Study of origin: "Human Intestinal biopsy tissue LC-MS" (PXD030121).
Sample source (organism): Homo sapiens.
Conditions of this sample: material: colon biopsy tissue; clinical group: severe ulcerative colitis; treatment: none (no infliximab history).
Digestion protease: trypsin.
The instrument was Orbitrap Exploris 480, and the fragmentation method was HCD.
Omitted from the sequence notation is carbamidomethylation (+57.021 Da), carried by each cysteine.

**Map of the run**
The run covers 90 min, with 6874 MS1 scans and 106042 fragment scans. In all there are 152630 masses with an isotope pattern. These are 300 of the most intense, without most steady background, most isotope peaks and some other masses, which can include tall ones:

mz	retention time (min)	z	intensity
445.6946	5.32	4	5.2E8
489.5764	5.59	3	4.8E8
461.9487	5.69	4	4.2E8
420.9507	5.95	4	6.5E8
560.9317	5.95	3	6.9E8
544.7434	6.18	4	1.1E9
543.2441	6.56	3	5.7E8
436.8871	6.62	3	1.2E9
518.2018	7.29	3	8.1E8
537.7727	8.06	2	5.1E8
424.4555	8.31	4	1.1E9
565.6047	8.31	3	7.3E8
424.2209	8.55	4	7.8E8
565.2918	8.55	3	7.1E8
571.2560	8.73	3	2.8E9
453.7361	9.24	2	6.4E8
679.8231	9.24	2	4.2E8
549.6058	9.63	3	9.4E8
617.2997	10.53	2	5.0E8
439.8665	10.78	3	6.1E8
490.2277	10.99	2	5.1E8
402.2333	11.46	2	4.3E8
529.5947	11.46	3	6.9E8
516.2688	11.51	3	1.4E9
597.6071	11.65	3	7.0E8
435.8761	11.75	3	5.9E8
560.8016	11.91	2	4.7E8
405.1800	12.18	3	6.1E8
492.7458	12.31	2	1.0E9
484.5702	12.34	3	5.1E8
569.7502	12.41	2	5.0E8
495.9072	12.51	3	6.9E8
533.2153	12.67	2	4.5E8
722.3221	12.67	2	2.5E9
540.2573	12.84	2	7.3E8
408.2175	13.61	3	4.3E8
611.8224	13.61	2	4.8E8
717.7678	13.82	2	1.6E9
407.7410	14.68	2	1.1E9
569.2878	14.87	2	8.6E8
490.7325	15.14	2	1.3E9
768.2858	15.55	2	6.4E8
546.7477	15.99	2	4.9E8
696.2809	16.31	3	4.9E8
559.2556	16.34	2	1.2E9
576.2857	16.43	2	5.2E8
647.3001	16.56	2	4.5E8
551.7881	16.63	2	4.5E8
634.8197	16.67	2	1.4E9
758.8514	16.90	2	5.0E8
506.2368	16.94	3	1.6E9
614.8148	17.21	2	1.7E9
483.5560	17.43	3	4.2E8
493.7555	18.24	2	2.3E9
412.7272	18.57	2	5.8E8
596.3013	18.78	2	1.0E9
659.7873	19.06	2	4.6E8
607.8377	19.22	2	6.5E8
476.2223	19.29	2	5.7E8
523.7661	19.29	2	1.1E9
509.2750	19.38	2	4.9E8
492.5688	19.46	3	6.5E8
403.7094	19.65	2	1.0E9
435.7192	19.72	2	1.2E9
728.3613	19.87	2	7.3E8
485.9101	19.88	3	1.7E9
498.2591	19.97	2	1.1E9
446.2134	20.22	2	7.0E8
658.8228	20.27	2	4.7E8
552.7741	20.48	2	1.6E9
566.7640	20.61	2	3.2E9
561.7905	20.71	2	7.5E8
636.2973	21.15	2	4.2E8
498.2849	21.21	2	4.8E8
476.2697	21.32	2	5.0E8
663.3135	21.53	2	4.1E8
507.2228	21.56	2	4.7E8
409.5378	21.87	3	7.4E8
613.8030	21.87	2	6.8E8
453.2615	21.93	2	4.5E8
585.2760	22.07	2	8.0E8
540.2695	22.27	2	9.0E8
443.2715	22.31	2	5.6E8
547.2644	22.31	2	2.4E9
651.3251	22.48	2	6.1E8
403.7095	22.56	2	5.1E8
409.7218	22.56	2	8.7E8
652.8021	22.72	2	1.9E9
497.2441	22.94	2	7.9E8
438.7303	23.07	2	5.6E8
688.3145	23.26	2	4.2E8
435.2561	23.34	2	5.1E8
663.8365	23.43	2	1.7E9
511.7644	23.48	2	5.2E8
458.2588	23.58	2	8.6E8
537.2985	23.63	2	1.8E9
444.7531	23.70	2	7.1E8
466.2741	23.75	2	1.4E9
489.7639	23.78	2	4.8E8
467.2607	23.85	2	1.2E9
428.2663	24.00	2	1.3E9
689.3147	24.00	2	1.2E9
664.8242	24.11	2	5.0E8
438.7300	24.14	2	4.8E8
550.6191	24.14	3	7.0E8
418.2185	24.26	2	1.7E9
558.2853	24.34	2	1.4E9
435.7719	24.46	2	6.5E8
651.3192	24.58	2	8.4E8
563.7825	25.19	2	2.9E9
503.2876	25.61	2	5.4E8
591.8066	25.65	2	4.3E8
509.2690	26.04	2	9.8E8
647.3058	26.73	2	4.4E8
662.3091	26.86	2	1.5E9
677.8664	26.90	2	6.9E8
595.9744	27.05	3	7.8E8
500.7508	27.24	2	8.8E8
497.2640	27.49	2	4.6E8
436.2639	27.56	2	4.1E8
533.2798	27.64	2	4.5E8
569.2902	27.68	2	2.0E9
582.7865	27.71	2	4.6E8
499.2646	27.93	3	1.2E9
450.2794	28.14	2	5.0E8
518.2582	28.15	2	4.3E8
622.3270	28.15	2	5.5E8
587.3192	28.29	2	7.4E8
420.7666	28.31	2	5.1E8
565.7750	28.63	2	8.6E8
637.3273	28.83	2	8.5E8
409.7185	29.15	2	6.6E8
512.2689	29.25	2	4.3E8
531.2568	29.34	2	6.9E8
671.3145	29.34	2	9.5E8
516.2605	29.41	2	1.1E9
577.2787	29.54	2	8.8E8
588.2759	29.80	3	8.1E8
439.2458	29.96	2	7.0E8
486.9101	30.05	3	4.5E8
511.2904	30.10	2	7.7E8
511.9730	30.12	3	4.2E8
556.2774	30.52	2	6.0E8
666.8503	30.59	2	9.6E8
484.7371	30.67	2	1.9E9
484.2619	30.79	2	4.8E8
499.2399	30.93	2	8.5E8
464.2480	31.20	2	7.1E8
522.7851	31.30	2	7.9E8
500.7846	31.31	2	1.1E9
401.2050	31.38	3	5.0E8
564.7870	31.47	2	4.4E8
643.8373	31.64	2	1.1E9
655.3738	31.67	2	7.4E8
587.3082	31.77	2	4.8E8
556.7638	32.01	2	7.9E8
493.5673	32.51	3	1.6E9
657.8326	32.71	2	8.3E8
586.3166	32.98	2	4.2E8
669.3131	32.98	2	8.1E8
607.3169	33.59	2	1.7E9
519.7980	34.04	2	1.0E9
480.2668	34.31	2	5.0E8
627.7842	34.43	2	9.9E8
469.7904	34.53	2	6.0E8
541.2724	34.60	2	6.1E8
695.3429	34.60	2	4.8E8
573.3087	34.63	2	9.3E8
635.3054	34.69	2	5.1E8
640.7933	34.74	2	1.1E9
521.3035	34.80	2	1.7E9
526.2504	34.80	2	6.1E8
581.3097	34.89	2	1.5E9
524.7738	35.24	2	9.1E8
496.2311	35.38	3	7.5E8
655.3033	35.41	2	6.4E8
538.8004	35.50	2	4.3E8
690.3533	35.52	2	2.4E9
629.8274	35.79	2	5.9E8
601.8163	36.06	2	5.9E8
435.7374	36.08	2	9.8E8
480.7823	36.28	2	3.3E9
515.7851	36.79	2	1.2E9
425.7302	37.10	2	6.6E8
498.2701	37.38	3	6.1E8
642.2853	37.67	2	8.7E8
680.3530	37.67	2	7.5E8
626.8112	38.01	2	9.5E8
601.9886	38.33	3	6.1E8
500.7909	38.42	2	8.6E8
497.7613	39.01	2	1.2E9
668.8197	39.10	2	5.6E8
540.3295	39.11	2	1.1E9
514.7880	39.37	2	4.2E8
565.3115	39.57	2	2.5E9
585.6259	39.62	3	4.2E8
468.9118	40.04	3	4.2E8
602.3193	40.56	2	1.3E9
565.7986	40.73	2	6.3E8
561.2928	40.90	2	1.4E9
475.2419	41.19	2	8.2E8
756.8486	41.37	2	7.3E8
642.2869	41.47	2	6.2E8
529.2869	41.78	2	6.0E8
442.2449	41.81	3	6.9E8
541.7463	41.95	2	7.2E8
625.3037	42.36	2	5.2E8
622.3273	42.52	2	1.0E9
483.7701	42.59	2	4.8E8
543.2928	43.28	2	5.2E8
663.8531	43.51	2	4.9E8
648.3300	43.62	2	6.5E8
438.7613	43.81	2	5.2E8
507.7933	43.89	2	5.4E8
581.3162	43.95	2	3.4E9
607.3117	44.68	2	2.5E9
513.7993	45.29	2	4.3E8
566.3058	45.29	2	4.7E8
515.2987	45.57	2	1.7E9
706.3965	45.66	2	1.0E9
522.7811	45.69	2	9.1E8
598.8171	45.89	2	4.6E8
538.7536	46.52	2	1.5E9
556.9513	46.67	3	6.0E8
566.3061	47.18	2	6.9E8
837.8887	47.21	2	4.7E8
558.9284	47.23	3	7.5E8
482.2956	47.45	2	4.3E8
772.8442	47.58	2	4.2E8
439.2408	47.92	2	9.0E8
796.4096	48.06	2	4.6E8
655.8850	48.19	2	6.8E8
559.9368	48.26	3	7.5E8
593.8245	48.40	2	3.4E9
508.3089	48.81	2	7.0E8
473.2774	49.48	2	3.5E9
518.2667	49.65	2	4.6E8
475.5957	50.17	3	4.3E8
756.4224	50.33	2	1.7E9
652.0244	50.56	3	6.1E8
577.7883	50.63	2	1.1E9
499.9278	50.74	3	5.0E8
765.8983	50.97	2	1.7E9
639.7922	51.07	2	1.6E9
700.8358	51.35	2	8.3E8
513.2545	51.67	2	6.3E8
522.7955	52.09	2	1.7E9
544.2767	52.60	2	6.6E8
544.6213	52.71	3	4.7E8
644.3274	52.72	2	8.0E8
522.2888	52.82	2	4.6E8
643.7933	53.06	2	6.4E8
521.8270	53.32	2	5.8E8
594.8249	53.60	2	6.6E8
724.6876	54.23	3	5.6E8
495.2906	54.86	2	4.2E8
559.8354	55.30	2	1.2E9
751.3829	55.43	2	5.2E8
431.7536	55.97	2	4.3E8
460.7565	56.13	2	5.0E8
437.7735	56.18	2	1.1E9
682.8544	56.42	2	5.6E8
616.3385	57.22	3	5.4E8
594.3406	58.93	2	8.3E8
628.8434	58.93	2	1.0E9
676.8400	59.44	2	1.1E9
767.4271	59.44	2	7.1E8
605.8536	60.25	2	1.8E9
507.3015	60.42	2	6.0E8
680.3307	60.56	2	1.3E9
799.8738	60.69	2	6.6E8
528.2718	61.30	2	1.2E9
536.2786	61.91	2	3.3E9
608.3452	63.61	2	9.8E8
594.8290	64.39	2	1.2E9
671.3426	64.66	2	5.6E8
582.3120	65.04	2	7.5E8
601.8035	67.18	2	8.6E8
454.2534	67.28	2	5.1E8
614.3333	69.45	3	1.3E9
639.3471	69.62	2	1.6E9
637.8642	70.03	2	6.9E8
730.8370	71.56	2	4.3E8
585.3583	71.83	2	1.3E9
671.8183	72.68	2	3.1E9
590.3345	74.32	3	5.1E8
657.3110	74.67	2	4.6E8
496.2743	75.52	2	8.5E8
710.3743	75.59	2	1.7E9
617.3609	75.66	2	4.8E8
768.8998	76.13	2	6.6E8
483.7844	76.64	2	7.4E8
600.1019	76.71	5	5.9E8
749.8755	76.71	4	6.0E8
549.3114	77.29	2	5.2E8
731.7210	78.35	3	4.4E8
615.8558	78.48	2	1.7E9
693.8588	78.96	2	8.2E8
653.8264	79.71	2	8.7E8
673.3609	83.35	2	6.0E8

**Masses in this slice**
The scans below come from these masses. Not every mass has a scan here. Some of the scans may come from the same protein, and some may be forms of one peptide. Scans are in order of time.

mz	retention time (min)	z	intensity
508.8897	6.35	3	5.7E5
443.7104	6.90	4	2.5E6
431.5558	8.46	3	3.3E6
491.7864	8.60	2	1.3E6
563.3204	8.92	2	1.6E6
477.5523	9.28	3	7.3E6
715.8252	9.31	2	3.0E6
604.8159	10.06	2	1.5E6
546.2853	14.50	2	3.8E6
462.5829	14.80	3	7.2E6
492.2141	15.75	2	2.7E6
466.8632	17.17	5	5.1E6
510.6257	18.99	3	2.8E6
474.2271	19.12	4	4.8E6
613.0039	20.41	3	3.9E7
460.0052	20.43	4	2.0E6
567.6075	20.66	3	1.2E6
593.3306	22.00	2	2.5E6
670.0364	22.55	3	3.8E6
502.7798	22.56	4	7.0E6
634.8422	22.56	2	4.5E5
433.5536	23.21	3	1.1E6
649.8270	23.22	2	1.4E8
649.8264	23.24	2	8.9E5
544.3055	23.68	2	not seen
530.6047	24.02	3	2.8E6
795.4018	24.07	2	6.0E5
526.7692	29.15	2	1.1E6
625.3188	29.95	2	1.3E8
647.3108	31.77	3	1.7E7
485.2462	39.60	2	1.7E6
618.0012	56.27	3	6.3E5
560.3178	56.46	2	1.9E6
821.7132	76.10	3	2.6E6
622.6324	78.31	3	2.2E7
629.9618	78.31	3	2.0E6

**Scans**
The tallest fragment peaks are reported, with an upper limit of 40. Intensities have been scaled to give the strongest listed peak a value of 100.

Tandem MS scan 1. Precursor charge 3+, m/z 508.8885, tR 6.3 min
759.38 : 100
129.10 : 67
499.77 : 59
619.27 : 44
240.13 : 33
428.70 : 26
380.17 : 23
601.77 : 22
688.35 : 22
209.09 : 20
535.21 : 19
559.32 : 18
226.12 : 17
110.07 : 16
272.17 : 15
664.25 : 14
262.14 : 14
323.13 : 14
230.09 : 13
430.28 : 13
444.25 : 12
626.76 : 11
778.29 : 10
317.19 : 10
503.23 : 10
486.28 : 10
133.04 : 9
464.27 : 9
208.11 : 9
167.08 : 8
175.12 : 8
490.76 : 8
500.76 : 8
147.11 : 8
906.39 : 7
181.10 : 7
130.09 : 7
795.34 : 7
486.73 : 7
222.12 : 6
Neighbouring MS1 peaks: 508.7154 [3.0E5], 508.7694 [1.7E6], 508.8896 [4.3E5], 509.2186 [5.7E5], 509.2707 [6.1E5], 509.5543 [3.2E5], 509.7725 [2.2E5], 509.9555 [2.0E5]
Labelled peaks: 129.10: y1-18, 619.27: y5, 601.77: y10(2+), 209.09: b2-17, 535.21: b5, 226.12: b2, 664.25: b6, 262.14: y2, 323.13: b3, 778.29: b7, 208.11: b2-18, 147.11: y1, 906.39: b8, 130.09: y1-17, 486.73: y8-18(2+)
Interpretation: QPD(-h2o)PDENKPMEDK
ID confidence: 75%
Other candidates: QPDPDE(-h2o)NKPMEDK (prob. 5%)
From: Calpastatin (CAST, P20810), if the peptide is right

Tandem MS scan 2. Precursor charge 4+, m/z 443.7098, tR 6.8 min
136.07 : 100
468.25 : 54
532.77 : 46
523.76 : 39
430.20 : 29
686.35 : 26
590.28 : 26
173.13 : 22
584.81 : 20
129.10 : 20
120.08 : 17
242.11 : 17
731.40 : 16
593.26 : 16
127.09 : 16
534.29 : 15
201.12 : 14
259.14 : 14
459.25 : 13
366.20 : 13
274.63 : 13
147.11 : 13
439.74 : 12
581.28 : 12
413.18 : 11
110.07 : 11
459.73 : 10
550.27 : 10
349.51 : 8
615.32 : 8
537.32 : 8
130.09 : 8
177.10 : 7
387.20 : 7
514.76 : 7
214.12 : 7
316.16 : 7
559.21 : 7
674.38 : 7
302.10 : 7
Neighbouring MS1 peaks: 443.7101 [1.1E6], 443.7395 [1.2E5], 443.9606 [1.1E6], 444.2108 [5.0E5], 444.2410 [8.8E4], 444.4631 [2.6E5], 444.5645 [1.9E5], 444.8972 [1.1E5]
Labelled peaks: 136.07: immonium Y, 468.25: y8(2+), 532.77: y9(2+), 523.76: y9-18(2+), 430.20: b4, 590.28: y10(2+), 129.10: y1-18, 120.08: immonium F, 242.11: b2-17, 731.40: y6, 593.26: b5, 259.14: b2, 366.20: y6(2+), 147.11: y1, 439.74: y7(2+), 581.28: y10-18(2+), 413.18: b4-17, 110.07: immonium H, 459.73: y8-17(2+), 537.32: y4, 130.09: y1-17, 316.16: b3, 674.38: y5, 302.10: internal-DEG
Interpretation: (carb)-SKGNYDEGFGHRPHK
ID confidence: 45%
Other candidates: SK(carb)GNYDEGFGHRPHK (prob. 40%)
From: LIM domain and actin-binding protein 1 (LIMA1, Q9UHB6)

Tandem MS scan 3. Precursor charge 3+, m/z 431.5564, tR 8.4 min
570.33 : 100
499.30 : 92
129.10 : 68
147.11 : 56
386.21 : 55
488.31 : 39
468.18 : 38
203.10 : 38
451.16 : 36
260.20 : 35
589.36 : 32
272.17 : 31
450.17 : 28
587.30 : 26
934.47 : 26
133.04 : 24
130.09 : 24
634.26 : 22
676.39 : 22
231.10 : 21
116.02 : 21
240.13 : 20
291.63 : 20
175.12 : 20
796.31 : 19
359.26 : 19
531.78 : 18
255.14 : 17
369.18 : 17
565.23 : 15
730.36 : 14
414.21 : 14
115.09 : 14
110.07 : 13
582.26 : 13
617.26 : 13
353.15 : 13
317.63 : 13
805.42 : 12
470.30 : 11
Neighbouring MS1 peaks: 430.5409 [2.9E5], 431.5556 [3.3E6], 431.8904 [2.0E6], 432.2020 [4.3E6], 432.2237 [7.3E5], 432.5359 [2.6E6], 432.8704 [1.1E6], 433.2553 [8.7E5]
Labelled peaks: 129.10: y1-18, 147.11: y1, 488.31: y4, 203.10: a2, 260.20: y2, 589.36: y5, 587.30: y10-18(2+), 934.47: y8, 130.09: y1-17, 231.10: b2, 359.26: y3, 531.78: y9(2+), 805.42: y7, 470.30: y4-18
Interpretation: TEKEESTEVLK
ID confidence: 99%
From: Calpastatin (CAST, P20810)

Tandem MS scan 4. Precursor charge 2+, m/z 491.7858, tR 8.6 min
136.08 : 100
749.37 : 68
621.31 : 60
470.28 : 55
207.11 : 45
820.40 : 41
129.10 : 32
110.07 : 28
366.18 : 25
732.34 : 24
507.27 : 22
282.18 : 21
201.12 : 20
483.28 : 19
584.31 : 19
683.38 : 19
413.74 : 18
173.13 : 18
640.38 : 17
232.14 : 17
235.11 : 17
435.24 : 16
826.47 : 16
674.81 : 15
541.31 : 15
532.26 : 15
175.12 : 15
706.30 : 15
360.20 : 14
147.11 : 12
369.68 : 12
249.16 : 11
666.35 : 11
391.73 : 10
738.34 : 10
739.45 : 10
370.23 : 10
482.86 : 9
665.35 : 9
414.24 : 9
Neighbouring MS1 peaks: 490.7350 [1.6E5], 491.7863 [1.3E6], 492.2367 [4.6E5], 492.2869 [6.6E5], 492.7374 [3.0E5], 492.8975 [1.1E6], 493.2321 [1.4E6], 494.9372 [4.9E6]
Labelled peaks: 129.10: y1-18, 110.07: immonium H, 282.18: b3-18, 201.12: b2, 483.28: prec-17(2+), 584.31: y4, 683.38: y5, 173.13: a2, 435.24: y7(2+), 147.11: y1, 666.35: y5-17, 391.73: y6(2+)
Interpretation: LSVVHEK(carb)K
ID confidence: 85%
From: Calpastatin (CAST, P20810)

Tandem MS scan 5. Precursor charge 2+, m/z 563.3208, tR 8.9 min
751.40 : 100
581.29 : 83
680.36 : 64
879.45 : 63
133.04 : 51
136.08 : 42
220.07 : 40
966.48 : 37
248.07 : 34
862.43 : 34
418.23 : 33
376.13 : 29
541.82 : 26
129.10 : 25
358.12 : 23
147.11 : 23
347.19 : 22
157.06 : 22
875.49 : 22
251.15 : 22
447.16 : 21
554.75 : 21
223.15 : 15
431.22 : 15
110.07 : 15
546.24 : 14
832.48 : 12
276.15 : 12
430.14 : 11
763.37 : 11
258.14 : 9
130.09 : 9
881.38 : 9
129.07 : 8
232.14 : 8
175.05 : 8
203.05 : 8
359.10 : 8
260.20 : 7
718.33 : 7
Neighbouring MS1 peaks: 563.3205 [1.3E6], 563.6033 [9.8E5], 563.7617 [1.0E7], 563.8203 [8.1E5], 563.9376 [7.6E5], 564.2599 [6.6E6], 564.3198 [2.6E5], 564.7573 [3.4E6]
Labelled peaks: 129.10: y1-18, 147.11: y1, 875.49: y8, 251.15: b2, 223.15: a2, 110.07: immonium H, 130.09: y1-17, 260.20: y2
Interpretation: HLSASQK(carb)ALK
ID confidence: 40%
From: Cytochrome c oxidase subunit 4 isoform 1, mitochondrial (COX4I1, P13073), if the peptide is right

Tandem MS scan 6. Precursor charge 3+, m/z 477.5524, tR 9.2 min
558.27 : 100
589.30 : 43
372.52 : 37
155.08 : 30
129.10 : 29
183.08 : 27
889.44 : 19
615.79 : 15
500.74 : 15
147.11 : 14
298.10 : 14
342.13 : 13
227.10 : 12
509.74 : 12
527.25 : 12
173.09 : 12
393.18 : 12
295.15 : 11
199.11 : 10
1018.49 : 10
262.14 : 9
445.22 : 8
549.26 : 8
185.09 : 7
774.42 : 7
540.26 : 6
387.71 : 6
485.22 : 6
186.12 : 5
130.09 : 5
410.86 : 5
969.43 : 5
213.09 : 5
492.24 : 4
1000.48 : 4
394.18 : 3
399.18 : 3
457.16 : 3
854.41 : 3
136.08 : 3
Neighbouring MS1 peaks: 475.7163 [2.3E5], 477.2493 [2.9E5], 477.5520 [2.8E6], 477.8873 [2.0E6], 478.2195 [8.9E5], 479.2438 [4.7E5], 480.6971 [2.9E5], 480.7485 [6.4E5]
Labelled peaks: 558.27: y10(2+), 589.30: y5, 372.52: y10(3+), 129.10: y1-18, 183.08: b2-18, 889.44: y8, 615.79: y11(2+), 500.74: y9-18(2+), 147.11: y1, 298.10: b3-18, 342.13: internal-DPE, 227.10: internal-PE, 509.74: y9(2+), 527.25: internal-PEDGK, 173.09: a2, 393.18: y3, 295.15: y5(2+), 199.11: internal-PE-28, 1018.49: y9, 262.14: y2, 445.22: y8(2+), 549.26: y10-18(2+), 185.09: internal-DP-28, 774.42: y7, 387.71: y7(2+), 186.12: internal-GK, 130.09: y1-17, 410.86: y11(3+), 213.09: internal-DP, 492.24: y4, 1000.48: y9-18, 457.16: internal-DPED
Interpretation: EADPEDGKPVMDK
ID confidence: 99%
From: Calpastatin (CAST, P20810)

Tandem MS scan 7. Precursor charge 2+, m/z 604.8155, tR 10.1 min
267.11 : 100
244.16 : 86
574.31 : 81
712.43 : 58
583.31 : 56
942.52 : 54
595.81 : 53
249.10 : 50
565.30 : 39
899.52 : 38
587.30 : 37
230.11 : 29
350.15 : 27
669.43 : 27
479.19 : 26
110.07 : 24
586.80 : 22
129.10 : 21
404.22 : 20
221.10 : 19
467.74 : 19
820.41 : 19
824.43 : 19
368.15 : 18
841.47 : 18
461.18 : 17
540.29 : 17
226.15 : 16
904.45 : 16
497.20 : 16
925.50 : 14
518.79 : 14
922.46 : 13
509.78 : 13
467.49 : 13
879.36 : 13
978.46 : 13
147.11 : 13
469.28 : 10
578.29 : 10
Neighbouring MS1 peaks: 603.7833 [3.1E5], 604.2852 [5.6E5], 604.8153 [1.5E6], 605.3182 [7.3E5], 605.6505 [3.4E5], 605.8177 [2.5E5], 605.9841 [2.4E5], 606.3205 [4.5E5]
Labelled peaks: 267.11: b2, 244.16: y2, 712.43: y6, 942.52: y8, 595.81: prec-18(2+), 249.10: b2-18, 350.15: b3-18, 479.19: b4-18, 110.07: immonium H, 129.10: y1-18, 368.15: b3, 841.47: y7, 540.29: y9(2+), 226.15: y2-18, 497.20: b4, 925.50: y8-17, 147.11: y1, 469.28: internal-PK(carb)SL
Interpretation: EHTEPK(carb)SLPK
ID confidence: 80%
From: Calpastatin (CAST, P20810), if the peptide is right

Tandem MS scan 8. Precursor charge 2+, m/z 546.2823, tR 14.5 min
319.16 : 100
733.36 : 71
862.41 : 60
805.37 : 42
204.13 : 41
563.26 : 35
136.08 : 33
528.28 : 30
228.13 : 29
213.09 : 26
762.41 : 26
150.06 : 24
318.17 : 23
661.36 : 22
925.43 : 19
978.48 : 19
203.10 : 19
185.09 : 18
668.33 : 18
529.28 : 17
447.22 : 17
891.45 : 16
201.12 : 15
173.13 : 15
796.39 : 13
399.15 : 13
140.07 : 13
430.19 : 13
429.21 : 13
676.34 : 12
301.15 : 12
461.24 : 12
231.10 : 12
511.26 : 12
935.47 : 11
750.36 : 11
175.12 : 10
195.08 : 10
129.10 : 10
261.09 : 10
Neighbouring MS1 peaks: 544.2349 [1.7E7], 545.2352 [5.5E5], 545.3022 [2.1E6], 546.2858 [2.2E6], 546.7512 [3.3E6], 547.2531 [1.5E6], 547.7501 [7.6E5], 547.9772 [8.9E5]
Labelled peaks: 762.41: y6, 661.36: y5, 978.48: y8, 891.45: y7, 201.12: b2, 173.13: a2, 461.24: y3, 175.12: y1
Interpretation: LSETSIK(carb)DR
ID confidence: 40%
From: LIM domain and actin-binding protein 1 (LIMA1, Q9UHB6), if the peptide is right

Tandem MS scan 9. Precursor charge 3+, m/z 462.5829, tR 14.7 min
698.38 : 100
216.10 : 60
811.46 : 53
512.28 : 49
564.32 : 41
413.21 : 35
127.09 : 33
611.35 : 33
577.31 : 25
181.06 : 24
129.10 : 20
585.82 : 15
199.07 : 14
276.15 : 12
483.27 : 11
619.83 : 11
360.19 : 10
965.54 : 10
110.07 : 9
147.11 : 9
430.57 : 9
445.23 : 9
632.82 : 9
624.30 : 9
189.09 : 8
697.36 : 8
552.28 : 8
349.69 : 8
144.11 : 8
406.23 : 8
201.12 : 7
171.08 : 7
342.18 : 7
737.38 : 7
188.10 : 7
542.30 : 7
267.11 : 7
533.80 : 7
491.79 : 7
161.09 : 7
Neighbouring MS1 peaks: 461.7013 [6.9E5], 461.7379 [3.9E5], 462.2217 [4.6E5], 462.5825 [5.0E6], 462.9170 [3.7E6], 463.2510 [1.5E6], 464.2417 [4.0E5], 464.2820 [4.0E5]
Labelled peaks: 698.38: y6, 216.10: b2, 811.46: y7, 512.28: y4, 413.21: y3, 611.35: y5, 577.31: y10-17(2+), 129.10: y1-18, 585.82: y10(2+), 199.07: b2-17, 276.15: y2, 483.27: y8-17(2+), 360.19: internal-STK(carb), 965.54: y8-17, 110.07: immonium H, 147.11: y1, 189.09: internal-ST, 349.69: y6(2+), 201.12: internal-LS, 171.08: internal-ST-18, 342.18: internal-STK(carb)-18, 188.10: a2, 542.30: y9(2+), 267.11: internal-HE, 533.80: y9-17(2+), 491.79: y8(2+), 161.09: internal-ST-28
Interpretation: SQSTK(carb)LSVVHEK
ID confidence: 90%
From: Calpastatin (CAST, P20810)

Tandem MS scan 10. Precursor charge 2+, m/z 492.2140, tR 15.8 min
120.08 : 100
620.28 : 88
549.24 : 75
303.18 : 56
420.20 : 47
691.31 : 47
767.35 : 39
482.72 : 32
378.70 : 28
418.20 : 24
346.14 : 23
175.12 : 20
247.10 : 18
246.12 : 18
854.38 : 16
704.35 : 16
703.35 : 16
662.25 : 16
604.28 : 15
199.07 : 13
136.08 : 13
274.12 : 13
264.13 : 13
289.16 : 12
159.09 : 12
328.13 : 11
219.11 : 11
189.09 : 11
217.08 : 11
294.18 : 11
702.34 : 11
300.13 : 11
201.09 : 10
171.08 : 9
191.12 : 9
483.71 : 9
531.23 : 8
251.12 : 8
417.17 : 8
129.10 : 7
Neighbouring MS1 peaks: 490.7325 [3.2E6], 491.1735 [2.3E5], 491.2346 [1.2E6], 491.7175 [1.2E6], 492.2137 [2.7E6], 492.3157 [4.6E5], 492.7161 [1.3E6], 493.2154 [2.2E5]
Labelled peaks: 120.08: immonium F, 620.28: y5, 549.24: y4, 420.20: y3, 767.35: y6, 346.14: b3-18, 175.12: y1, 854.38: y7, 199.07: b2-18, 289.16: y2, 219.11: internal-FA, 189.09: a2, 217.08: b2, 201.09: internal-AE, 191.12: internal-FA-28, 483.71: prec-17(2+), 531.23: y4-18, 417.17: b4-18
Interpretation: ESFAEMNR
ID confidence: 99%
From: Cytochrome c oxidase subunit 4 isoform 1, mitochondrial (COX4I1, P13073)

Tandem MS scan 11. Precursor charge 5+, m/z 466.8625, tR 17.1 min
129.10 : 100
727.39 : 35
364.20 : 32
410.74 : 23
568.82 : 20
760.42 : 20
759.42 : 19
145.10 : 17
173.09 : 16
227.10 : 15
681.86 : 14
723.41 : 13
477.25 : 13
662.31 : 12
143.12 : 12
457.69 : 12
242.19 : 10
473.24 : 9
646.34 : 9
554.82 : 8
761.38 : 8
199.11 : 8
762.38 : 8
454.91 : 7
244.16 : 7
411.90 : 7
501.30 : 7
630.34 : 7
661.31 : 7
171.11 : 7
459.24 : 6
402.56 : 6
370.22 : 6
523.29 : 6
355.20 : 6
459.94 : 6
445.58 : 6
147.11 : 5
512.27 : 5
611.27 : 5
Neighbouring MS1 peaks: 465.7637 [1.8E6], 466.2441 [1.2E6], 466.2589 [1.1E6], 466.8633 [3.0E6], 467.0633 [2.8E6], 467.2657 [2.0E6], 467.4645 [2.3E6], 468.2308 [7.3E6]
Labelled peaks: 129.10: y1-18, 727.39: y6, 364.20: y6(2+), 477.25: y8(2+), 242.19: b2, 244.16: y2, 501.30: y4, 630.34: y5, 355.20: y6-18(2+), 459.94: b13(3+), 147.11: y1
Interpretation: LKPATDKDGKPLLPEPEEKPK
ID confidence: 90%
From: Calpastatin (CAST, P20810)

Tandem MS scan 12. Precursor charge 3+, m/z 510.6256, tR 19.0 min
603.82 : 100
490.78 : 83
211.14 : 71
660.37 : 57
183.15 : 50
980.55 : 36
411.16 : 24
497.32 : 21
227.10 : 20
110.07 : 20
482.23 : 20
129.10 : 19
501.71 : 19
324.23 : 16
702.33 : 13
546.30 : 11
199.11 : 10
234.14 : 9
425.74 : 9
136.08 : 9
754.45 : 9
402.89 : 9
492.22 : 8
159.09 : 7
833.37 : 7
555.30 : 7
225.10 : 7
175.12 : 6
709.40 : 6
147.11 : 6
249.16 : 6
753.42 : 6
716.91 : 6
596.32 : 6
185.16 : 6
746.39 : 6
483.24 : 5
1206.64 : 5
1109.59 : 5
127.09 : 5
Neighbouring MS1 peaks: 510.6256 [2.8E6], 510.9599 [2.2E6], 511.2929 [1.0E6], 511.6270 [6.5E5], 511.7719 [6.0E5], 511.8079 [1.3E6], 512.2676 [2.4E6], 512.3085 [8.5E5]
Labelled peaks: 603.82: y10(2+), 490.78: y8(2+), 211.14: b2, 660.37: y11(2+), 183.15: a2, 980.55: y8, 497.32: y4, 227.10: internal-PE, 324.23: b3, 199.11: internal-PE-28, 754.45: y6, 402.89: y10(3+), 555.30: y9(2+), 175.12: y1, 249.16: y4(2+), 716.91: y12(2+), 1206.64: y10, 1109.59: y9
Interpretation: PLLPEPEEKPKPR
ID confidence: 99%
From: Calpastatin (CAST, P20810)

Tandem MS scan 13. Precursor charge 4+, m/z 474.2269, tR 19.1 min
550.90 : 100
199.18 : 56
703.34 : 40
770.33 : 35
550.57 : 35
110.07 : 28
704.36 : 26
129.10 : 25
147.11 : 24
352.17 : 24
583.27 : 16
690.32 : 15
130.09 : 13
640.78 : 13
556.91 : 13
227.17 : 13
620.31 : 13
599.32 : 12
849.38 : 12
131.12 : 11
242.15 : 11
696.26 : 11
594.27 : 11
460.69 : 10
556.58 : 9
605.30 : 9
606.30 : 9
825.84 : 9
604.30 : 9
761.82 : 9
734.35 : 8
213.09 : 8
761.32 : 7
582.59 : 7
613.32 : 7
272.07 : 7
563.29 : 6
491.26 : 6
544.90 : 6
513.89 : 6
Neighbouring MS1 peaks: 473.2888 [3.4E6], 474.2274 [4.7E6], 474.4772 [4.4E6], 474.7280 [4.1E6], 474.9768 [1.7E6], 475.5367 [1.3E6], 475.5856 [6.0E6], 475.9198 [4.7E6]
Labelled peaks: 199.18: a2, 703.34: y6, 770.33: y13(2+), 110.07: immonium H, 129.10: y1-18, 147.11: y1, 352.17: y6(2+), 583.27: y10(2+), 690.32: y12(2+), 130.09: y1-17, 640.78: y11(2+), 556.91: y14(3+) 13C, 227.17: b2, 242.15: internal-LQ, 594.27: y15(3+), 556.58: y14(3+), 825.84: y14-17(2+), 761.82: y13-17(2+), 213.09: internal-PD, 761.32: y13-18(2+), 491.26: y4, 513.89: y13(3+)
Interpretation: LLQCVDHSTHPDCALK
ID confidence: 99%
From: ADP-ribosyl cyclase/cyclic ADP-ribose hydrolase 2 (BST1, Q10588)

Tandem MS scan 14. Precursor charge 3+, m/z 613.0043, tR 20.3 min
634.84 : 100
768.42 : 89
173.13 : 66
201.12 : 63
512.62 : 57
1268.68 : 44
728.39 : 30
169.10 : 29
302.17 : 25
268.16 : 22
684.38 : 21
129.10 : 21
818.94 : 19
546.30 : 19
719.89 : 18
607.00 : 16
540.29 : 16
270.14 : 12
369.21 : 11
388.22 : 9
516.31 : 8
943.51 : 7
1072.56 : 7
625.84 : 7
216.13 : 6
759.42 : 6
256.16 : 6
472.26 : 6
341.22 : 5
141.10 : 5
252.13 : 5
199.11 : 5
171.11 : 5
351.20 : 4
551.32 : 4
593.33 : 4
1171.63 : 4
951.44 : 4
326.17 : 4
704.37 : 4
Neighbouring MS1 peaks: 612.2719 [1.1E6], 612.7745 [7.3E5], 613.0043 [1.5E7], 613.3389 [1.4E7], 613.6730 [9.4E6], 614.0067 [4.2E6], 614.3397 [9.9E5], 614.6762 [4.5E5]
Labelled peaks: 634.84: y12(2+), 768.42: y15(2+), 173.13: a2, 201.12: b2, 512.62: y15(3+), 1268.68: y12, 728.39: y7, 169.10: internal-PA, 302.17: b3, 268.16: internal-PAV, 684.38: y13(2+), 129.10: y1-18, 818.94: y16(2+), 546.30: y16(3+), 719.89: y14(2+), 607.00: prec-18(3+), 270.14: internal-TPA, 369.21: internal-TPAV, 388.22: y4, 516.31: y5, 943.51: y9, 1072.56: y10, 625.84: y12-18(2+), 216.13: internal-SK, 759.42: y15-18(2+), 472.26: y9(2+), 141.10: internal-PA-28, 252.13: internal-TPA-18, 199.11: internal-TP, 171.11: internal-AV, 551.32: b6-18, 593.33: internal-PAVPVE, 1171.63: y11, 326.17: internal-PVE
Interpretation: SLTPAVPVESKPDKPSGK
ID confidence: 99%
From: Calpastatin (CAST, P20810)

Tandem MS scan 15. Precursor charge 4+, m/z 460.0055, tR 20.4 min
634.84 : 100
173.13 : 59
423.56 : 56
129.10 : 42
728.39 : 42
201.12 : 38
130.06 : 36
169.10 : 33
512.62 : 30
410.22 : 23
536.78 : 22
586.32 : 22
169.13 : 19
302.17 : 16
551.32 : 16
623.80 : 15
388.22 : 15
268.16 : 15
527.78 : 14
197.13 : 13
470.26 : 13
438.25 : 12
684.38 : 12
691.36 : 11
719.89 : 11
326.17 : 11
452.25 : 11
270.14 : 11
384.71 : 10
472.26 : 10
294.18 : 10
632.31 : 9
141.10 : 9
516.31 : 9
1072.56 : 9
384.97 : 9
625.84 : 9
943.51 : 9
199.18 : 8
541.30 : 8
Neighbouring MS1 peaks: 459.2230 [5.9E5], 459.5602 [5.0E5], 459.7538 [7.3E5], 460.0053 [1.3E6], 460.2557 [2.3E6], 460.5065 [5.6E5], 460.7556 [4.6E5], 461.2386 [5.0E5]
Same neutral mass as scan 14, in a different charge state and at about the same time. Shared peaks include that scan's y7, y9, y9(2+), y10, y12(2+), y13(2+), y14(2+) and y15(3+).
Labelled peaks: 634.84: y12(2+), 173.13: a2, 423.56: y12(3+), 129.10: y1-18, 728.39: y7, 201.12: b2, 169.10: internal-PA, 512.62: y15(3+), 536.78: y10(2+), 586.32: y11(2+), 169.13: internal-VP-28, 302.17: b3, 551.32: b6-18, 388.22: y4, 268.16: internal-PAV, 527.78: y10-18(2+), 197.13: internal-VP, 470.26: b5, 684.38: y13(2+), 719.89: y14(2+), 326.17: internal-PVE, 452.25: b5-18, 270.14: internal-TPA, 384.71: y15(4+), 472.26: y9(2+), 141.10: internal-PA-28, 516.31: y5, 1072.56: y10, 384.97: y15(4+) 13C, 625.84: y12-18(2+), 943.51: y9, 541.30: internal-PVESK
Interpretation: SLTPAVPVESKPDKPSGK
ID confidence: 99%
From: Calpastatin (CAST, P20810)

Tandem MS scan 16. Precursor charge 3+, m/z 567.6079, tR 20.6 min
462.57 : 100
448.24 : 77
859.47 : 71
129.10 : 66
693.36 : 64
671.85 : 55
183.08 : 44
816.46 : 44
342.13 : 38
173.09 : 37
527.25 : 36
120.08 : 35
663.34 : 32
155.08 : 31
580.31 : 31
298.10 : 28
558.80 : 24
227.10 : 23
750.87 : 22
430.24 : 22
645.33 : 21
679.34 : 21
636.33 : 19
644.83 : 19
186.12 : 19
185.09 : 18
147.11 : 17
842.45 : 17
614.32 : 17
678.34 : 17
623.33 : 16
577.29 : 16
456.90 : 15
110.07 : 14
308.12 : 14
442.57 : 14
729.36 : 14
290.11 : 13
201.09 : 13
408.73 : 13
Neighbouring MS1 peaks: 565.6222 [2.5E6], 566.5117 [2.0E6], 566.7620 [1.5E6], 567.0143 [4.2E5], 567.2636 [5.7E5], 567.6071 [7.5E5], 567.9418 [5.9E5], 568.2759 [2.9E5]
Against scan 6, this peptide measures about 270.17 Da heavier. Recurring here: scan 6's y1. Shifted by that mass, divided by the ion's charge: that scan's y3 to 663.34 (y5 here), y5 to 859.47 (y7 here), y5(2+) to 430.24 (y7(2+) here), y8(2+) to 580.31 (y10(2+) here), y9(2+) to 644.83 (y11(2+) here).
Labelled peaks: 462.57: y12(3+), 859.47: y7, 129.10: y1-18, 693.36: y12(2+), 183.08: b2-18, 342.13: internal-DPE, 173.09: a2, 527.25: internal-PEDGK, 663.34: y5, 580.31: y10(2+), 298.10: b3-18, 750.87: y13(2+), 430.24: y7(2+), 645.33: y5-18, 636.33: y11-17(2+), 644.83: y11(2+), 147.11: y1, 842.45: y7-17, 201.09: b2
Interpretation: EADPEDGKPVMDK(carb)VK
ID confidence: 75%
From: Calpastatin (CAST, P20810), if the peptide is right

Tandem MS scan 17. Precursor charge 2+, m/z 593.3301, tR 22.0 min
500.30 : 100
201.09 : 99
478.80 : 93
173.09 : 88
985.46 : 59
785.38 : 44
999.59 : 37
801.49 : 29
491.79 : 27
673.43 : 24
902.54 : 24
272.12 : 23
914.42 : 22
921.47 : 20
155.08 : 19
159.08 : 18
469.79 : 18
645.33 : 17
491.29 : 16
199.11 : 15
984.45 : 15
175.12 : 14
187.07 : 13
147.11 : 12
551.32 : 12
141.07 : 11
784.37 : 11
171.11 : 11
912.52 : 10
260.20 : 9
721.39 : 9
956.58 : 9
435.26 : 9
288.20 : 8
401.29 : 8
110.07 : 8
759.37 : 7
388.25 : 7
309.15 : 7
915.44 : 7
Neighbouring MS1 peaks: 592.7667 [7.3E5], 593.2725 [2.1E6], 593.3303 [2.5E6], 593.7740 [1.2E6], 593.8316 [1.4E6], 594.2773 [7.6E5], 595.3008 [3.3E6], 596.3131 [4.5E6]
Labelled peaks: 500.30: y8(2+), 785.38: b7, 999.59: y8, 801.49: y6, 491.79: y8-17(2+), 673.43: y5, 902.54: y7, 159.08: a2, 491.29: y8-18(2+), 175.12: y1, 187.07: b2, 288.20: y2, 401.29: y3
Interpretation: GEPTQTK(carb)ILR
ID confidence: 85%
From: LIM domain and actin-binding protein 1 (LIMA1, Q9UHB6)

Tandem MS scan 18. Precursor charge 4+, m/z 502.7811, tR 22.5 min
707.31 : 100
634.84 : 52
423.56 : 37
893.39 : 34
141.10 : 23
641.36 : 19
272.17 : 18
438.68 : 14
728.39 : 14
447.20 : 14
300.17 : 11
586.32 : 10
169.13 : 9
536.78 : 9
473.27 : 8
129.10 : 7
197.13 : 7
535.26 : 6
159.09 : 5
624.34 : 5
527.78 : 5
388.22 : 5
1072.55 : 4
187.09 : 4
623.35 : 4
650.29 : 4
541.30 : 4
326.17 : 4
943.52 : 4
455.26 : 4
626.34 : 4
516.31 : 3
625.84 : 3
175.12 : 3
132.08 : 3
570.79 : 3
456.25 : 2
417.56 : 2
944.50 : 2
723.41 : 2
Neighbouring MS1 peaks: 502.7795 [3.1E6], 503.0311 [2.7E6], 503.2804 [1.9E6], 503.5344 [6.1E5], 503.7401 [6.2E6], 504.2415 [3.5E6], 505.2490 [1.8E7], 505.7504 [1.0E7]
Against scan 15, the neutral mass is about 171.10 Da heavier. Shared peaks include that scan's y5, y7, y9, y10, y10(2+), y11(2+), y12(2+) and y12(3+). Shifted by that mass: that scan's b3 to 473.27 (b4 here), b5 to 641.36 (b6 here).
Labelled peaks: 634.84: y12(2+), 423.56: y12(3+), 641.36: b6, 728.39: y7, 586.32: y11(2+), 169.13: internal-VP-28, 536.78: y10(2+), 473.27: b4, 129.10: y1-18, 197.13: internal-VP, 624.34: b6-17, 527.78: y10-18(2+), 388.22: y4, 1072.55: y10, 623.35: b6-18, 541.30: internal-PVESK, 326.17: internal-PVE, 943.52: y9, 455.26: b4-18, 626.34: y12-18(2+) 13C, 516.31: y5, 625.84: y12-18(2+)
Interpretation: K(carb)SLTPAVPVESKPDKPSGK
ID confidence: 60%
Other candidates: (carb)-KSLTPAVPVESKPDKPSGK (prob. 25%)
From: Calpastatin (CAST, P20810)

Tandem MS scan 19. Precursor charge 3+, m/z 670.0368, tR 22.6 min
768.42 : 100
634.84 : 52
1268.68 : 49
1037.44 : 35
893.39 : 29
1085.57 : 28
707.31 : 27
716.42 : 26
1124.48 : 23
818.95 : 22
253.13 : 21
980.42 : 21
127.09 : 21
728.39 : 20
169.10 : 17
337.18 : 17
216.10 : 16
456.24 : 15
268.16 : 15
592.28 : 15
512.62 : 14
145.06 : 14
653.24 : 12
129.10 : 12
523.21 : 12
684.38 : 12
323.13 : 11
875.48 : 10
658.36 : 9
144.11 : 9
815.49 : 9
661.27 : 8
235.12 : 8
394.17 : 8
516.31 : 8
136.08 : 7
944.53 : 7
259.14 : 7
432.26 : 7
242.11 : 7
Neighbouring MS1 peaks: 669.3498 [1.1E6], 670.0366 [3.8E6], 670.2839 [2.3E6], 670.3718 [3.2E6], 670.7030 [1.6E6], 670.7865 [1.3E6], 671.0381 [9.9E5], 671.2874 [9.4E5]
Labelled peaks: 768.42: y15(2+), 634.84: y12(2+), 1268.68: y12, 818.95: y16(2+), 728.39: y7, 169.10: internal-PA, 456.24: b4-17, 268.16: internal-PAV, 145.06: internal-SG, 129.10: y1-18, 684.38: y13(2+), 875.48: y17(2+), 144.11: a1, 516.31: y5, 259.14: b2, 242.11: b2-17
Interpretation: K(carb)SLTPAVPVESKPDKPSGK
ID confidence: 40%
From: Calpastatin (CAST, P20810), if the peptide is right

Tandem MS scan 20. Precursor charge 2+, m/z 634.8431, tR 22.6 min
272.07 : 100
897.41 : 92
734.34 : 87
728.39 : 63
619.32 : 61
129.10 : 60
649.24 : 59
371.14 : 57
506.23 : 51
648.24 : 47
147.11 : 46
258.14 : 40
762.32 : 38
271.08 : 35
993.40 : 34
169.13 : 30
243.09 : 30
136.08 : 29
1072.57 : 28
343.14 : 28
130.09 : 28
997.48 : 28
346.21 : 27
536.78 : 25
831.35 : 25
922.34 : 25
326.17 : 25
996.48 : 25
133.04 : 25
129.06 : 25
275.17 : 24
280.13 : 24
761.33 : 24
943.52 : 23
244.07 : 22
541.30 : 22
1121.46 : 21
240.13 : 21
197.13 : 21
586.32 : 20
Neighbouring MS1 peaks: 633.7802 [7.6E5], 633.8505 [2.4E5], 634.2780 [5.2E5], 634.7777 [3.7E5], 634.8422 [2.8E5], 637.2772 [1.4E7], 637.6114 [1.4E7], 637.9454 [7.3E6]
Relative to scan 14, this peptide measures about 568.32 Da lighter. Recurring here: that scan's y7, y9 and y10.
Labelled peaks: 728.39: y7, 129.10: y1-18, 147.11: y1, 169.13: a2, 1072.57: y10, 130.09: y1-17, 536.78: y10(2+), 326.17: b3, 943.52: y9, 541.30: b5, 197.13: b2, 586.32: y11(2+)
Interpretation: PVESKPDKPSGK
ID confidence: 85%
From: Calpastatin (CAST, P20810)

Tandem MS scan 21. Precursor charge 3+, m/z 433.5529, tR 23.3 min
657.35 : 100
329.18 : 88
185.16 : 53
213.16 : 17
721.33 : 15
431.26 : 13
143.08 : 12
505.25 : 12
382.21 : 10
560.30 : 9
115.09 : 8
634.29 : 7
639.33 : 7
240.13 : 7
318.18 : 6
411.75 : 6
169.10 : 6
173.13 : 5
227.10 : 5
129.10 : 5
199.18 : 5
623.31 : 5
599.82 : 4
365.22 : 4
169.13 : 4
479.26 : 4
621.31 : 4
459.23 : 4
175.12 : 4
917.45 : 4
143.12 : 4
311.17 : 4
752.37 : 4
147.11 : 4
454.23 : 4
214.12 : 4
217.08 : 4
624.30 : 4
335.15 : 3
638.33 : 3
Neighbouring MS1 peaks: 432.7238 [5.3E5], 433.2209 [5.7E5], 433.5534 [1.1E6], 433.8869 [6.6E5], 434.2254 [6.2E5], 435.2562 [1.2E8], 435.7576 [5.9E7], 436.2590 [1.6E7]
Labelled peaks: 721.33: y6, 143.08: b2, 505.25: y4, 382.21: b5, 115.09: a2, 634.29: y5, 479.26: b6, 459.23: y8(2+), 175.12: y1, 917.45: y8, 311.17: b4, 214.12: b3, 335.15: y2
Interpretation: AAAPAPVSEAVCR
ID confidence: 99%
From: Calpastatin (CAST, P20810)

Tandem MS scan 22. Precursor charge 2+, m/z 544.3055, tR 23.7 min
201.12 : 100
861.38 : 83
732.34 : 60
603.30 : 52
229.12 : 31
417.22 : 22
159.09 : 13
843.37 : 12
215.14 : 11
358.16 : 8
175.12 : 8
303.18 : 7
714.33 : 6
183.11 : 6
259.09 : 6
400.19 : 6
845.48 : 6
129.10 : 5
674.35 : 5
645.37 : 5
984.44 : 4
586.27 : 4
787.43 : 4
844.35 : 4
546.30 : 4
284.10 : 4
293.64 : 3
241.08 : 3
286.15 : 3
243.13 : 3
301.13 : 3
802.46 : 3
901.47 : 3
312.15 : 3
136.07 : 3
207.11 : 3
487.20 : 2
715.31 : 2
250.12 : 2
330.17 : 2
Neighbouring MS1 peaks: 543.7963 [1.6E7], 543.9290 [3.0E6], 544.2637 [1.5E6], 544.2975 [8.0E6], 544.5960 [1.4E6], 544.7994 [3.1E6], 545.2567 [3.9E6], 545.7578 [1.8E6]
Labelled peaks: 215.14: a2, 845.48: y7, 129.10: y1-18, 645.37: y5, 546.30: y4, 243.13: b2, 312.15: b3-18, 330.17: b3
Interpretation: ELSLVNK(carb)NK
ID confidence: 35%
From: LIM domain and actin-binding protein 1 (LIMA1, Q9UHB6), if the peptide is right

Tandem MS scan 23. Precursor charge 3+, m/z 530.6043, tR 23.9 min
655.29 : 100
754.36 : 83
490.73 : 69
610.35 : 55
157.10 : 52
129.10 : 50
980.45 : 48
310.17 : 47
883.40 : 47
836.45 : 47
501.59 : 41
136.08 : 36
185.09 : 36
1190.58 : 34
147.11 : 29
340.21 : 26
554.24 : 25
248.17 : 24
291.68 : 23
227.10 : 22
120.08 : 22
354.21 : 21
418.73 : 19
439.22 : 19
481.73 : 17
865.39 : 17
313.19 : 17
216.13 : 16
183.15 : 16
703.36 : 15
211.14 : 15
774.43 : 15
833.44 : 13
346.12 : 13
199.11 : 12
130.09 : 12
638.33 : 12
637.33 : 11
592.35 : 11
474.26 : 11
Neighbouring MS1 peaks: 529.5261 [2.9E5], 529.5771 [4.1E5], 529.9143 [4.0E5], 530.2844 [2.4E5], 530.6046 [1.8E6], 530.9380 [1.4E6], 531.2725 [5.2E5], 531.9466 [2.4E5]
Labelled peaks: 655.29: y5, 754.36: y6, 490.73: y8(2+), 610.35: b6, 157.10: a2, 129.10: y1-18, 980.45: y8, 310.17: y2, 883.40: y7, 836.45: b8, 501.59: y13(3+), 136.08: immonium Y, 185.09: b2, 1190.58: y10, 147.11: y1, 554.24: y4, 227.10: internal-PE, 354.21: b7(2+), 418.73: b8(2+), 439.22: y3, 481.73: y8-18(2+), 865.39: y7-18, 313.19: internal-PSK, 216.13: internal-SK, 183.15: internal-PL-28, 703.36: y12(2+), 211.14: internal-PL, 346.12: internal-TDE, 199.11: internal-PE-28, 130.09: y1-17, 592.35: b6-18
Interpretation: SPSKPLPEVTDEYK
ID confidence: 99%
From: Lupus La protein (SSB, P05455)

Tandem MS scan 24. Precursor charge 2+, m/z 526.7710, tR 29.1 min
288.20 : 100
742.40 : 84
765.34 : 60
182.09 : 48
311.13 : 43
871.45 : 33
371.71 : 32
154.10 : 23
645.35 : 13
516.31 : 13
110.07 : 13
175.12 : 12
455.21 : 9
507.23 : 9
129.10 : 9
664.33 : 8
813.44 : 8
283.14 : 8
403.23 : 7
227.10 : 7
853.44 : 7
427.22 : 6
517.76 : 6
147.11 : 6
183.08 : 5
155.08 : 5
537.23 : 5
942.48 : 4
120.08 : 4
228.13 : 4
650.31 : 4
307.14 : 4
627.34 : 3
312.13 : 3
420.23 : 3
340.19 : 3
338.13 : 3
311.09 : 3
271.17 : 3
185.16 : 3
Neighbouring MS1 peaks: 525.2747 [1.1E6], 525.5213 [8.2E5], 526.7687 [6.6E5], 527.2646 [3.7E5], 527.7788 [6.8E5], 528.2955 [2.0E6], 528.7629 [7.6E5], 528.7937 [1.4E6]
Labelled peaks: none
Interpretation: unknown

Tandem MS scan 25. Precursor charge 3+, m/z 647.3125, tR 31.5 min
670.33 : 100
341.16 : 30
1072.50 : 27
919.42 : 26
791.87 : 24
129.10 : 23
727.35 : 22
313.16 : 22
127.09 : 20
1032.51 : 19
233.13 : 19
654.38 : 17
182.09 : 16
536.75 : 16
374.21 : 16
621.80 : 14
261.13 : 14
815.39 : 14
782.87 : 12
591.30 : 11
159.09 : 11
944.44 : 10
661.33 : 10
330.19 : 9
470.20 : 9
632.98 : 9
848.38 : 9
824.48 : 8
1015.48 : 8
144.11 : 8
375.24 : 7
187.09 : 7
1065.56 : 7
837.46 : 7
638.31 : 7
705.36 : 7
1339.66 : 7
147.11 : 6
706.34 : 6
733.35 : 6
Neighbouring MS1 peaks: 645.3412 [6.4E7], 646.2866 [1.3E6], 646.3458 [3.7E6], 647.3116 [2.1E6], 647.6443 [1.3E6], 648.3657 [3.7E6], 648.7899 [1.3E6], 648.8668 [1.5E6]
Labelled peaks: 670.33: y13(2+), 341.16: b2-17, 1072.50: y10, 791.87: y15(2+), 727.35: y14(2+), 536.75: y10(2+), 621.80: y12(2+), 815.39: y7, 782.87: y15-18(2+), 591.30: y5, 159.09: immonium W, 944.44: y8, 661.33: y13-18(2+), 330.19: a2, 470.20: b3-17, 1015.48: y9, 144.11: a1, 375.24: y3, 1339.66: y13
Interpretation: K(carb)WENPGLGAESHTDSLR
ID confidence: 90%
From: LIM domain and actin-binding protein 1 (LIMA1, Q9UHB6)

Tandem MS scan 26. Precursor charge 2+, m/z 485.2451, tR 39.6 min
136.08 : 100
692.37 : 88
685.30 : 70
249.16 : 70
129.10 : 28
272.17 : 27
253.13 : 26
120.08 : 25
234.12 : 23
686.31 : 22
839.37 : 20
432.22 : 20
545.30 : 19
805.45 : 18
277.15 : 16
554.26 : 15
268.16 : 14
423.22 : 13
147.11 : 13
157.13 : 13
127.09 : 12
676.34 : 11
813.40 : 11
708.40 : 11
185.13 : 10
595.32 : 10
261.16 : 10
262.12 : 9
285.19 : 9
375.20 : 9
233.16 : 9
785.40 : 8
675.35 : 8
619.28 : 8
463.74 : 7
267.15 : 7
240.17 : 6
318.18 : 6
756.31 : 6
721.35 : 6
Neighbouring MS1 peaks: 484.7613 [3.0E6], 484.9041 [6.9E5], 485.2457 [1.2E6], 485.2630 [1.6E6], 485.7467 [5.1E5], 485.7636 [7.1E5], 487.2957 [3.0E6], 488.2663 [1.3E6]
Labelled peaks: 685.30: y5, 129.10: y1-18, 120.08: immonium F, 839.37: y6-17, 554.26: y4, 268.16: b2-17, 423.22: y3, 147.11: y1, 676.34: b5-18, 285.19: b2
Interpretation: LK(carb)MMFEK
ID confidence: 80%
Other candidates: (carb)-LKMMFEK (prob. 10%)
From: LIM domain and actin-binding protein 1 (LIMA1, Q9UHB6)

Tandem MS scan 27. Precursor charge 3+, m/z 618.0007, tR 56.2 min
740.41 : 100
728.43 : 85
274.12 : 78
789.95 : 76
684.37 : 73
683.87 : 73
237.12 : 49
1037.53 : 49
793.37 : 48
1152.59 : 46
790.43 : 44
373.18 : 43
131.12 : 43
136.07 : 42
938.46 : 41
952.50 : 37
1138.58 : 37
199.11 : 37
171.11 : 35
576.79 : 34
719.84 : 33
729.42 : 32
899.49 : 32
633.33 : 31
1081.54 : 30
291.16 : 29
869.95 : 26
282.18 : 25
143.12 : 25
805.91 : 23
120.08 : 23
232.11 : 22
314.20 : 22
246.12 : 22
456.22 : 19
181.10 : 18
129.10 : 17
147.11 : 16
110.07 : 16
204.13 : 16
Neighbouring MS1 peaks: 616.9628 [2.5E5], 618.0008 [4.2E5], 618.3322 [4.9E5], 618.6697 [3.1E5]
Labelled peaks: 740.41: y14(2+), 728.43: y7, 274.12: b2, 789.95: y15(2+), 684.37: y13(2+) 13C, 683.87: y13(2+), 1152.59: y11, 373.18: b3, 952.50: y9, 576.79: y11(2+), 633.33: y12(2+), 1081.54: y10, 291.16: y3, 869.95: y16(2+), 246.12: a2, 129.10: y1-18, 147.11: y1, 110.07: immonium H, 204.13: y2
Interpretation: ICVITLAESHPVLQSGK
ID confidence: 99%
From: Protein Abitram (ABITRAM, Q9NX38)

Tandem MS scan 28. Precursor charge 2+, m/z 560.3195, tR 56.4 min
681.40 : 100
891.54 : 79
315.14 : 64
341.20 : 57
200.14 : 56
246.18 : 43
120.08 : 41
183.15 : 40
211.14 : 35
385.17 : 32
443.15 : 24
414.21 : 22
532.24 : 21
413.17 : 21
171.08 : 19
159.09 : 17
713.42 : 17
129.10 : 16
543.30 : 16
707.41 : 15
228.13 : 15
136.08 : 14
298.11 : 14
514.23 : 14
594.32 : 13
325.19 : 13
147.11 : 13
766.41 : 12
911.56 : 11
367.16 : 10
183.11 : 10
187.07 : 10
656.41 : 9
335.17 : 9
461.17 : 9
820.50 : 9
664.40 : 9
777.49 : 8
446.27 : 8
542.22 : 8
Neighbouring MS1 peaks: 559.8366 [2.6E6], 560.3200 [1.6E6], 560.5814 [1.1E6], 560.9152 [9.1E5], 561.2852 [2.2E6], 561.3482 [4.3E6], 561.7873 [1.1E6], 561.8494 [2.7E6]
Labelled peaks: 120.08: immonium F, 129.10: y1-18, 707.41: y5, 594.32: y4, 147.11: y1, 187.07: b2, 820.50: y6
Interpretation: EGIILFK(carb)EK
ID confidence: 40%
From: Lupus La protein (SSB, P05455), if the peptide is right

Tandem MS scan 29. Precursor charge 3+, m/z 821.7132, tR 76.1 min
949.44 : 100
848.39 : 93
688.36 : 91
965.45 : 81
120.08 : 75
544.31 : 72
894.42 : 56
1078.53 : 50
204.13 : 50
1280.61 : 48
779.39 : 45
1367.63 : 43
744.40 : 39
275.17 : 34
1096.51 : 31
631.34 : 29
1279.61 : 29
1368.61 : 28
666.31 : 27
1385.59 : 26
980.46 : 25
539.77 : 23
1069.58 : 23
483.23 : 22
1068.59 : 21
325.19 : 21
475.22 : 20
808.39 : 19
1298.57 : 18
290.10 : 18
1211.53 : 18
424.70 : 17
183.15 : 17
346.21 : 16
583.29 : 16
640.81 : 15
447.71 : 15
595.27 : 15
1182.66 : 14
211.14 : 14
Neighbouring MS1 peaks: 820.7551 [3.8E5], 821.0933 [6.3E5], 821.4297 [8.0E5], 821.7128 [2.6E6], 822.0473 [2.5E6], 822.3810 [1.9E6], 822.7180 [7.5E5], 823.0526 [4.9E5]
Labelled peaks: 949.44: y10, 848.39: y9, 688.36: y8, 965.45: b10, 120.08: immonium F, 544.31: y6, 894.42: b9, 1078.53: b11, 204.13: y2, 779.39: b8, 1367.63: b14, 275.17: y3, 1096.51: y11, 631.34: y7, 666.31: b7, 1385.59: y14, 475.22: y10(2+), 1298.57: y13, 290.10: internal-SSD, 1211.53: y12, 424.70: y9(2+), 183.15: a2, 346.21: y4, 595.27: b6, 211.14: b2
Interpretation: PIGPDDAIDALSSDFTCGSPTAAGK
ID confidence: 99%
From: Calpastatin (CAST, P20810)

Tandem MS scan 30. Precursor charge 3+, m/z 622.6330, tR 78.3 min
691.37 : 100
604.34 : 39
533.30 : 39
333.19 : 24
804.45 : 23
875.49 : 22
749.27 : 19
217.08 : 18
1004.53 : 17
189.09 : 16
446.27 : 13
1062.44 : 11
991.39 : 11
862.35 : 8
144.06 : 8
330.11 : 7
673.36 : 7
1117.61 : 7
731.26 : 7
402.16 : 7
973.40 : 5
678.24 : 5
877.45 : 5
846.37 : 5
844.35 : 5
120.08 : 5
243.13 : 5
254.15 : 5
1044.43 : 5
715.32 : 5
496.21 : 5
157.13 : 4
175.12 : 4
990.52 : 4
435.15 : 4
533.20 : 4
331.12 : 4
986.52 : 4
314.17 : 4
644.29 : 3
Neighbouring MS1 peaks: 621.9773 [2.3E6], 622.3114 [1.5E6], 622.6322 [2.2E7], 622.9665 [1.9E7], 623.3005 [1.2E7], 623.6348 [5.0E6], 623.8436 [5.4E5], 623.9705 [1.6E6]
Labelled peaks: 691.37: y7, 604.34: y6, 533.30: y5, 333.19: y3, 804.45: y8, 875.49: y9, 749.27: b7, 217.08: b2, 1004.53: y10, 189.09: a2, 446.27: y4, 1062.44: b10, 991.39: b9, 862.35: b8, 330.11: b3-18, 673.36: y7-18, 1117.61: y11, 731.26: b7-18, 402.16: internal-SDQA, 973.40: b9-18, 678.24: b6, 844.35: b8-18, 243.13: internal-LE, 1044.43: b10-18, 175.12: y1, 435.15: b4, 331.12: internal-SDQ, 986.52: y10-18, 314.17: internal-ALE
Interpretation: DTMSDQALEALSASLGTR
ID confidence: 99%
From: Calpastatin (CAST, P20810)

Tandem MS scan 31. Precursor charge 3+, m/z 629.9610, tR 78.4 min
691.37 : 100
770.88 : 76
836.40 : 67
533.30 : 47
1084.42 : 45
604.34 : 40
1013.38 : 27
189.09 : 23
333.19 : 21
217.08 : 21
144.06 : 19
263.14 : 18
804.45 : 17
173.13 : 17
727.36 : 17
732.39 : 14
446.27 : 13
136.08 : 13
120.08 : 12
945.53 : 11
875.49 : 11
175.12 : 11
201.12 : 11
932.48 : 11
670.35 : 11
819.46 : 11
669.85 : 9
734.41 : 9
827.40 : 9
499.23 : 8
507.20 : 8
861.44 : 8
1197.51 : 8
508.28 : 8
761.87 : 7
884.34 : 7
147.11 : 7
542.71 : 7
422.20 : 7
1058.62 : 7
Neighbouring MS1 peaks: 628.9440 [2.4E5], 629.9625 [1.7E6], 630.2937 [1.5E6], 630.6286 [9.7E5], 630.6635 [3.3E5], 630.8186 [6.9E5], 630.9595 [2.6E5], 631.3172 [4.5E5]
Relative to scan 30, this peptide measures about 21.98 Da heavier. Shared peaks include scan 30's y1, y3, y4, y5, y6, y7, y8 and y9. Shifted by that mass: scan 30's b9 to 1013.38, b10 to 1084.42.
Labelled peaks: 691.37: y7, 770.88: y15(2+), 836.40: y16(2+), 533.30: y5, 1084.42: b10, 604.34: y6, 1013.38: b9, 189.09: a2, 333.19: y3, 217.08: b2, 804.45: y8, 173.13: internal-LS-28, 727.36: y14(2+), 446.27: y4, 875.49: y9, 175.12: y1, 201.12: internal-LS, 670.35: y13(2+) 13C, 669.85: y13(2+), 827.40: y16-18(2+), 1197.51: b11, 761.87: y15-18(2+)
Interpretation: DTMSDQALEALSASLGTR with a sodium ion in place of a proton (+21.982 Da) (unlocalised)
ID confidence: 90%
From: Calpastatin (CAST, P20810)

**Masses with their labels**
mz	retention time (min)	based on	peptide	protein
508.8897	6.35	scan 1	QPD(-h2o)PDENKPMEDK (uncertain)	CAST, if the peptide is right
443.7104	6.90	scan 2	(carb)-SKGNYDEGFGHRPHK (site uncertain)	LIMA1
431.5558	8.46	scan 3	TEKEESTEVLK	CAST
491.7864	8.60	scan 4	LSVVHEK(carb)K	CAST
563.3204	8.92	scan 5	HLSASQK(carb)ALK (only a guess)	COX4I1, if the peptide is right
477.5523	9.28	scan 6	EADPEDGKPVMDK	CAST
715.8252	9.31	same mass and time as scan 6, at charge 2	EADPEDGKPVMDK	CAST
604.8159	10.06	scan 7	EHTEPK(carb)SLPK (uncertain)	CAST, if the peptide is right
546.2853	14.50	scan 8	LSETSIK(carb)DR (only a guess)	LIMA1, if the peptide is right
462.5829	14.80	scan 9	SQSTK(carb)LSVVHEK	CAST
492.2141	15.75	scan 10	ESFAEMNR	COX4I1
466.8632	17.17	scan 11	LKPATDKDGKPLLPEPEEKPK	CAST
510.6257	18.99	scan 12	PLLPEPEEKPKPR	CAST
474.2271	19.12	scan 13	LLQCVDHSTHPDCALK	BST1
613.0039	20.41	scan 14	SLTPAVPVESKPDKPSGK	CAST
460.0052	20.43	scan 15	SLTPAVPVESKPDKPSGK	CAST
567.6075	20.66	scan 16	EADPEDGKPVMDK(carb)VK (uncertain)	CAST, if the peptide is right
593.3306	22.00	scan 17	GEPTQTK(carb)ILR	LIMA1
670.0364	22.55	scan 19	K(carb)SLTPAVPVESKPDKPSGK (only a guess)	CAST, if the peptide is right
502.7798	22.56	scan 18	K(carb)SLTPAVPVESKPDKPSGK (site uncertain)	CAST
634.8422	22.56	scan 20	PVESKPDKPSGK	CAST
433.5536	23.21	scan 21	AAAPAPVSEAVCR	CAST
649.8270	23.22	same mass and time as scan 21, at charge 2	AAAPAPVSEAVCR	CAST
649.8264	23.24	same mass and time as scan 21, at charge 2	AAAPAPVSEAVCR	CAST
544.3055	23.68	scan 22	ELSLVNK(carb)NK (only a guess)	LIMA1, if the peptide is right
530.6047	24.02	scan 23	SPSKPLPEVTDEYK	SSB
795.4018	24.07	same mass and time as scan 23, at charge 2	SPSKPLPEVTDEYK	SSB
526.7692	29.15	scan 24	not assigned	-
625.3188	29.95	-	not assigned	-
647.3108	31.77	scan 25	K(carb)WENPGLGAESHTDSLR	LIMA1
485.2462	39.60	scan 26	LK(carb)MMFEK (site uncertain)	LIMA1
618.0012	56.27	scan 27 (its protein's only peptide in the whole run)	ICVITLAESHPVLQSGK	ABITRAM (rests on one peptide)
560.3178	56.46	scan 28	EGIILFK(carb)EK (only a guess)	SSB, if the peptide is right
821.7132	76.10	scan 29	PIGPDDAIDALSSDFTCGSPTAAGK	CAST
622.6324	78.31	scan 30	DTMSDQALEALSASLGTR	CAST
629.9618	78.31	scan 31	DTMSDQALEALSASLGTR with a sodium ion in place of a proton (+21.982 Da); the site is not settled	CAST

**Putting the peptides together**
- Scans 2, 17, 25 and 26: 4 peptides of LIM domain and actin-binding protein 1 (LIMA1, Q9UHB6). These scans cover residues 75-91, 197-213 and 448-462 of its 759 residues. Scans 8 and 22 may belong here too.
- Scans 3, 4, 6, 9, 11, 12, 14, 15, 18, 20, 21, 29, 30 and 31: 12 peptides of Calpastatin (CAST, P20810). These scans cover residues 39-51, 132-150, 225-249, 251-261, 284-301, 341-363, 397-409 and 445-457 of its 708 residues. Scans 1, 7, 16 and 19 may belong here too.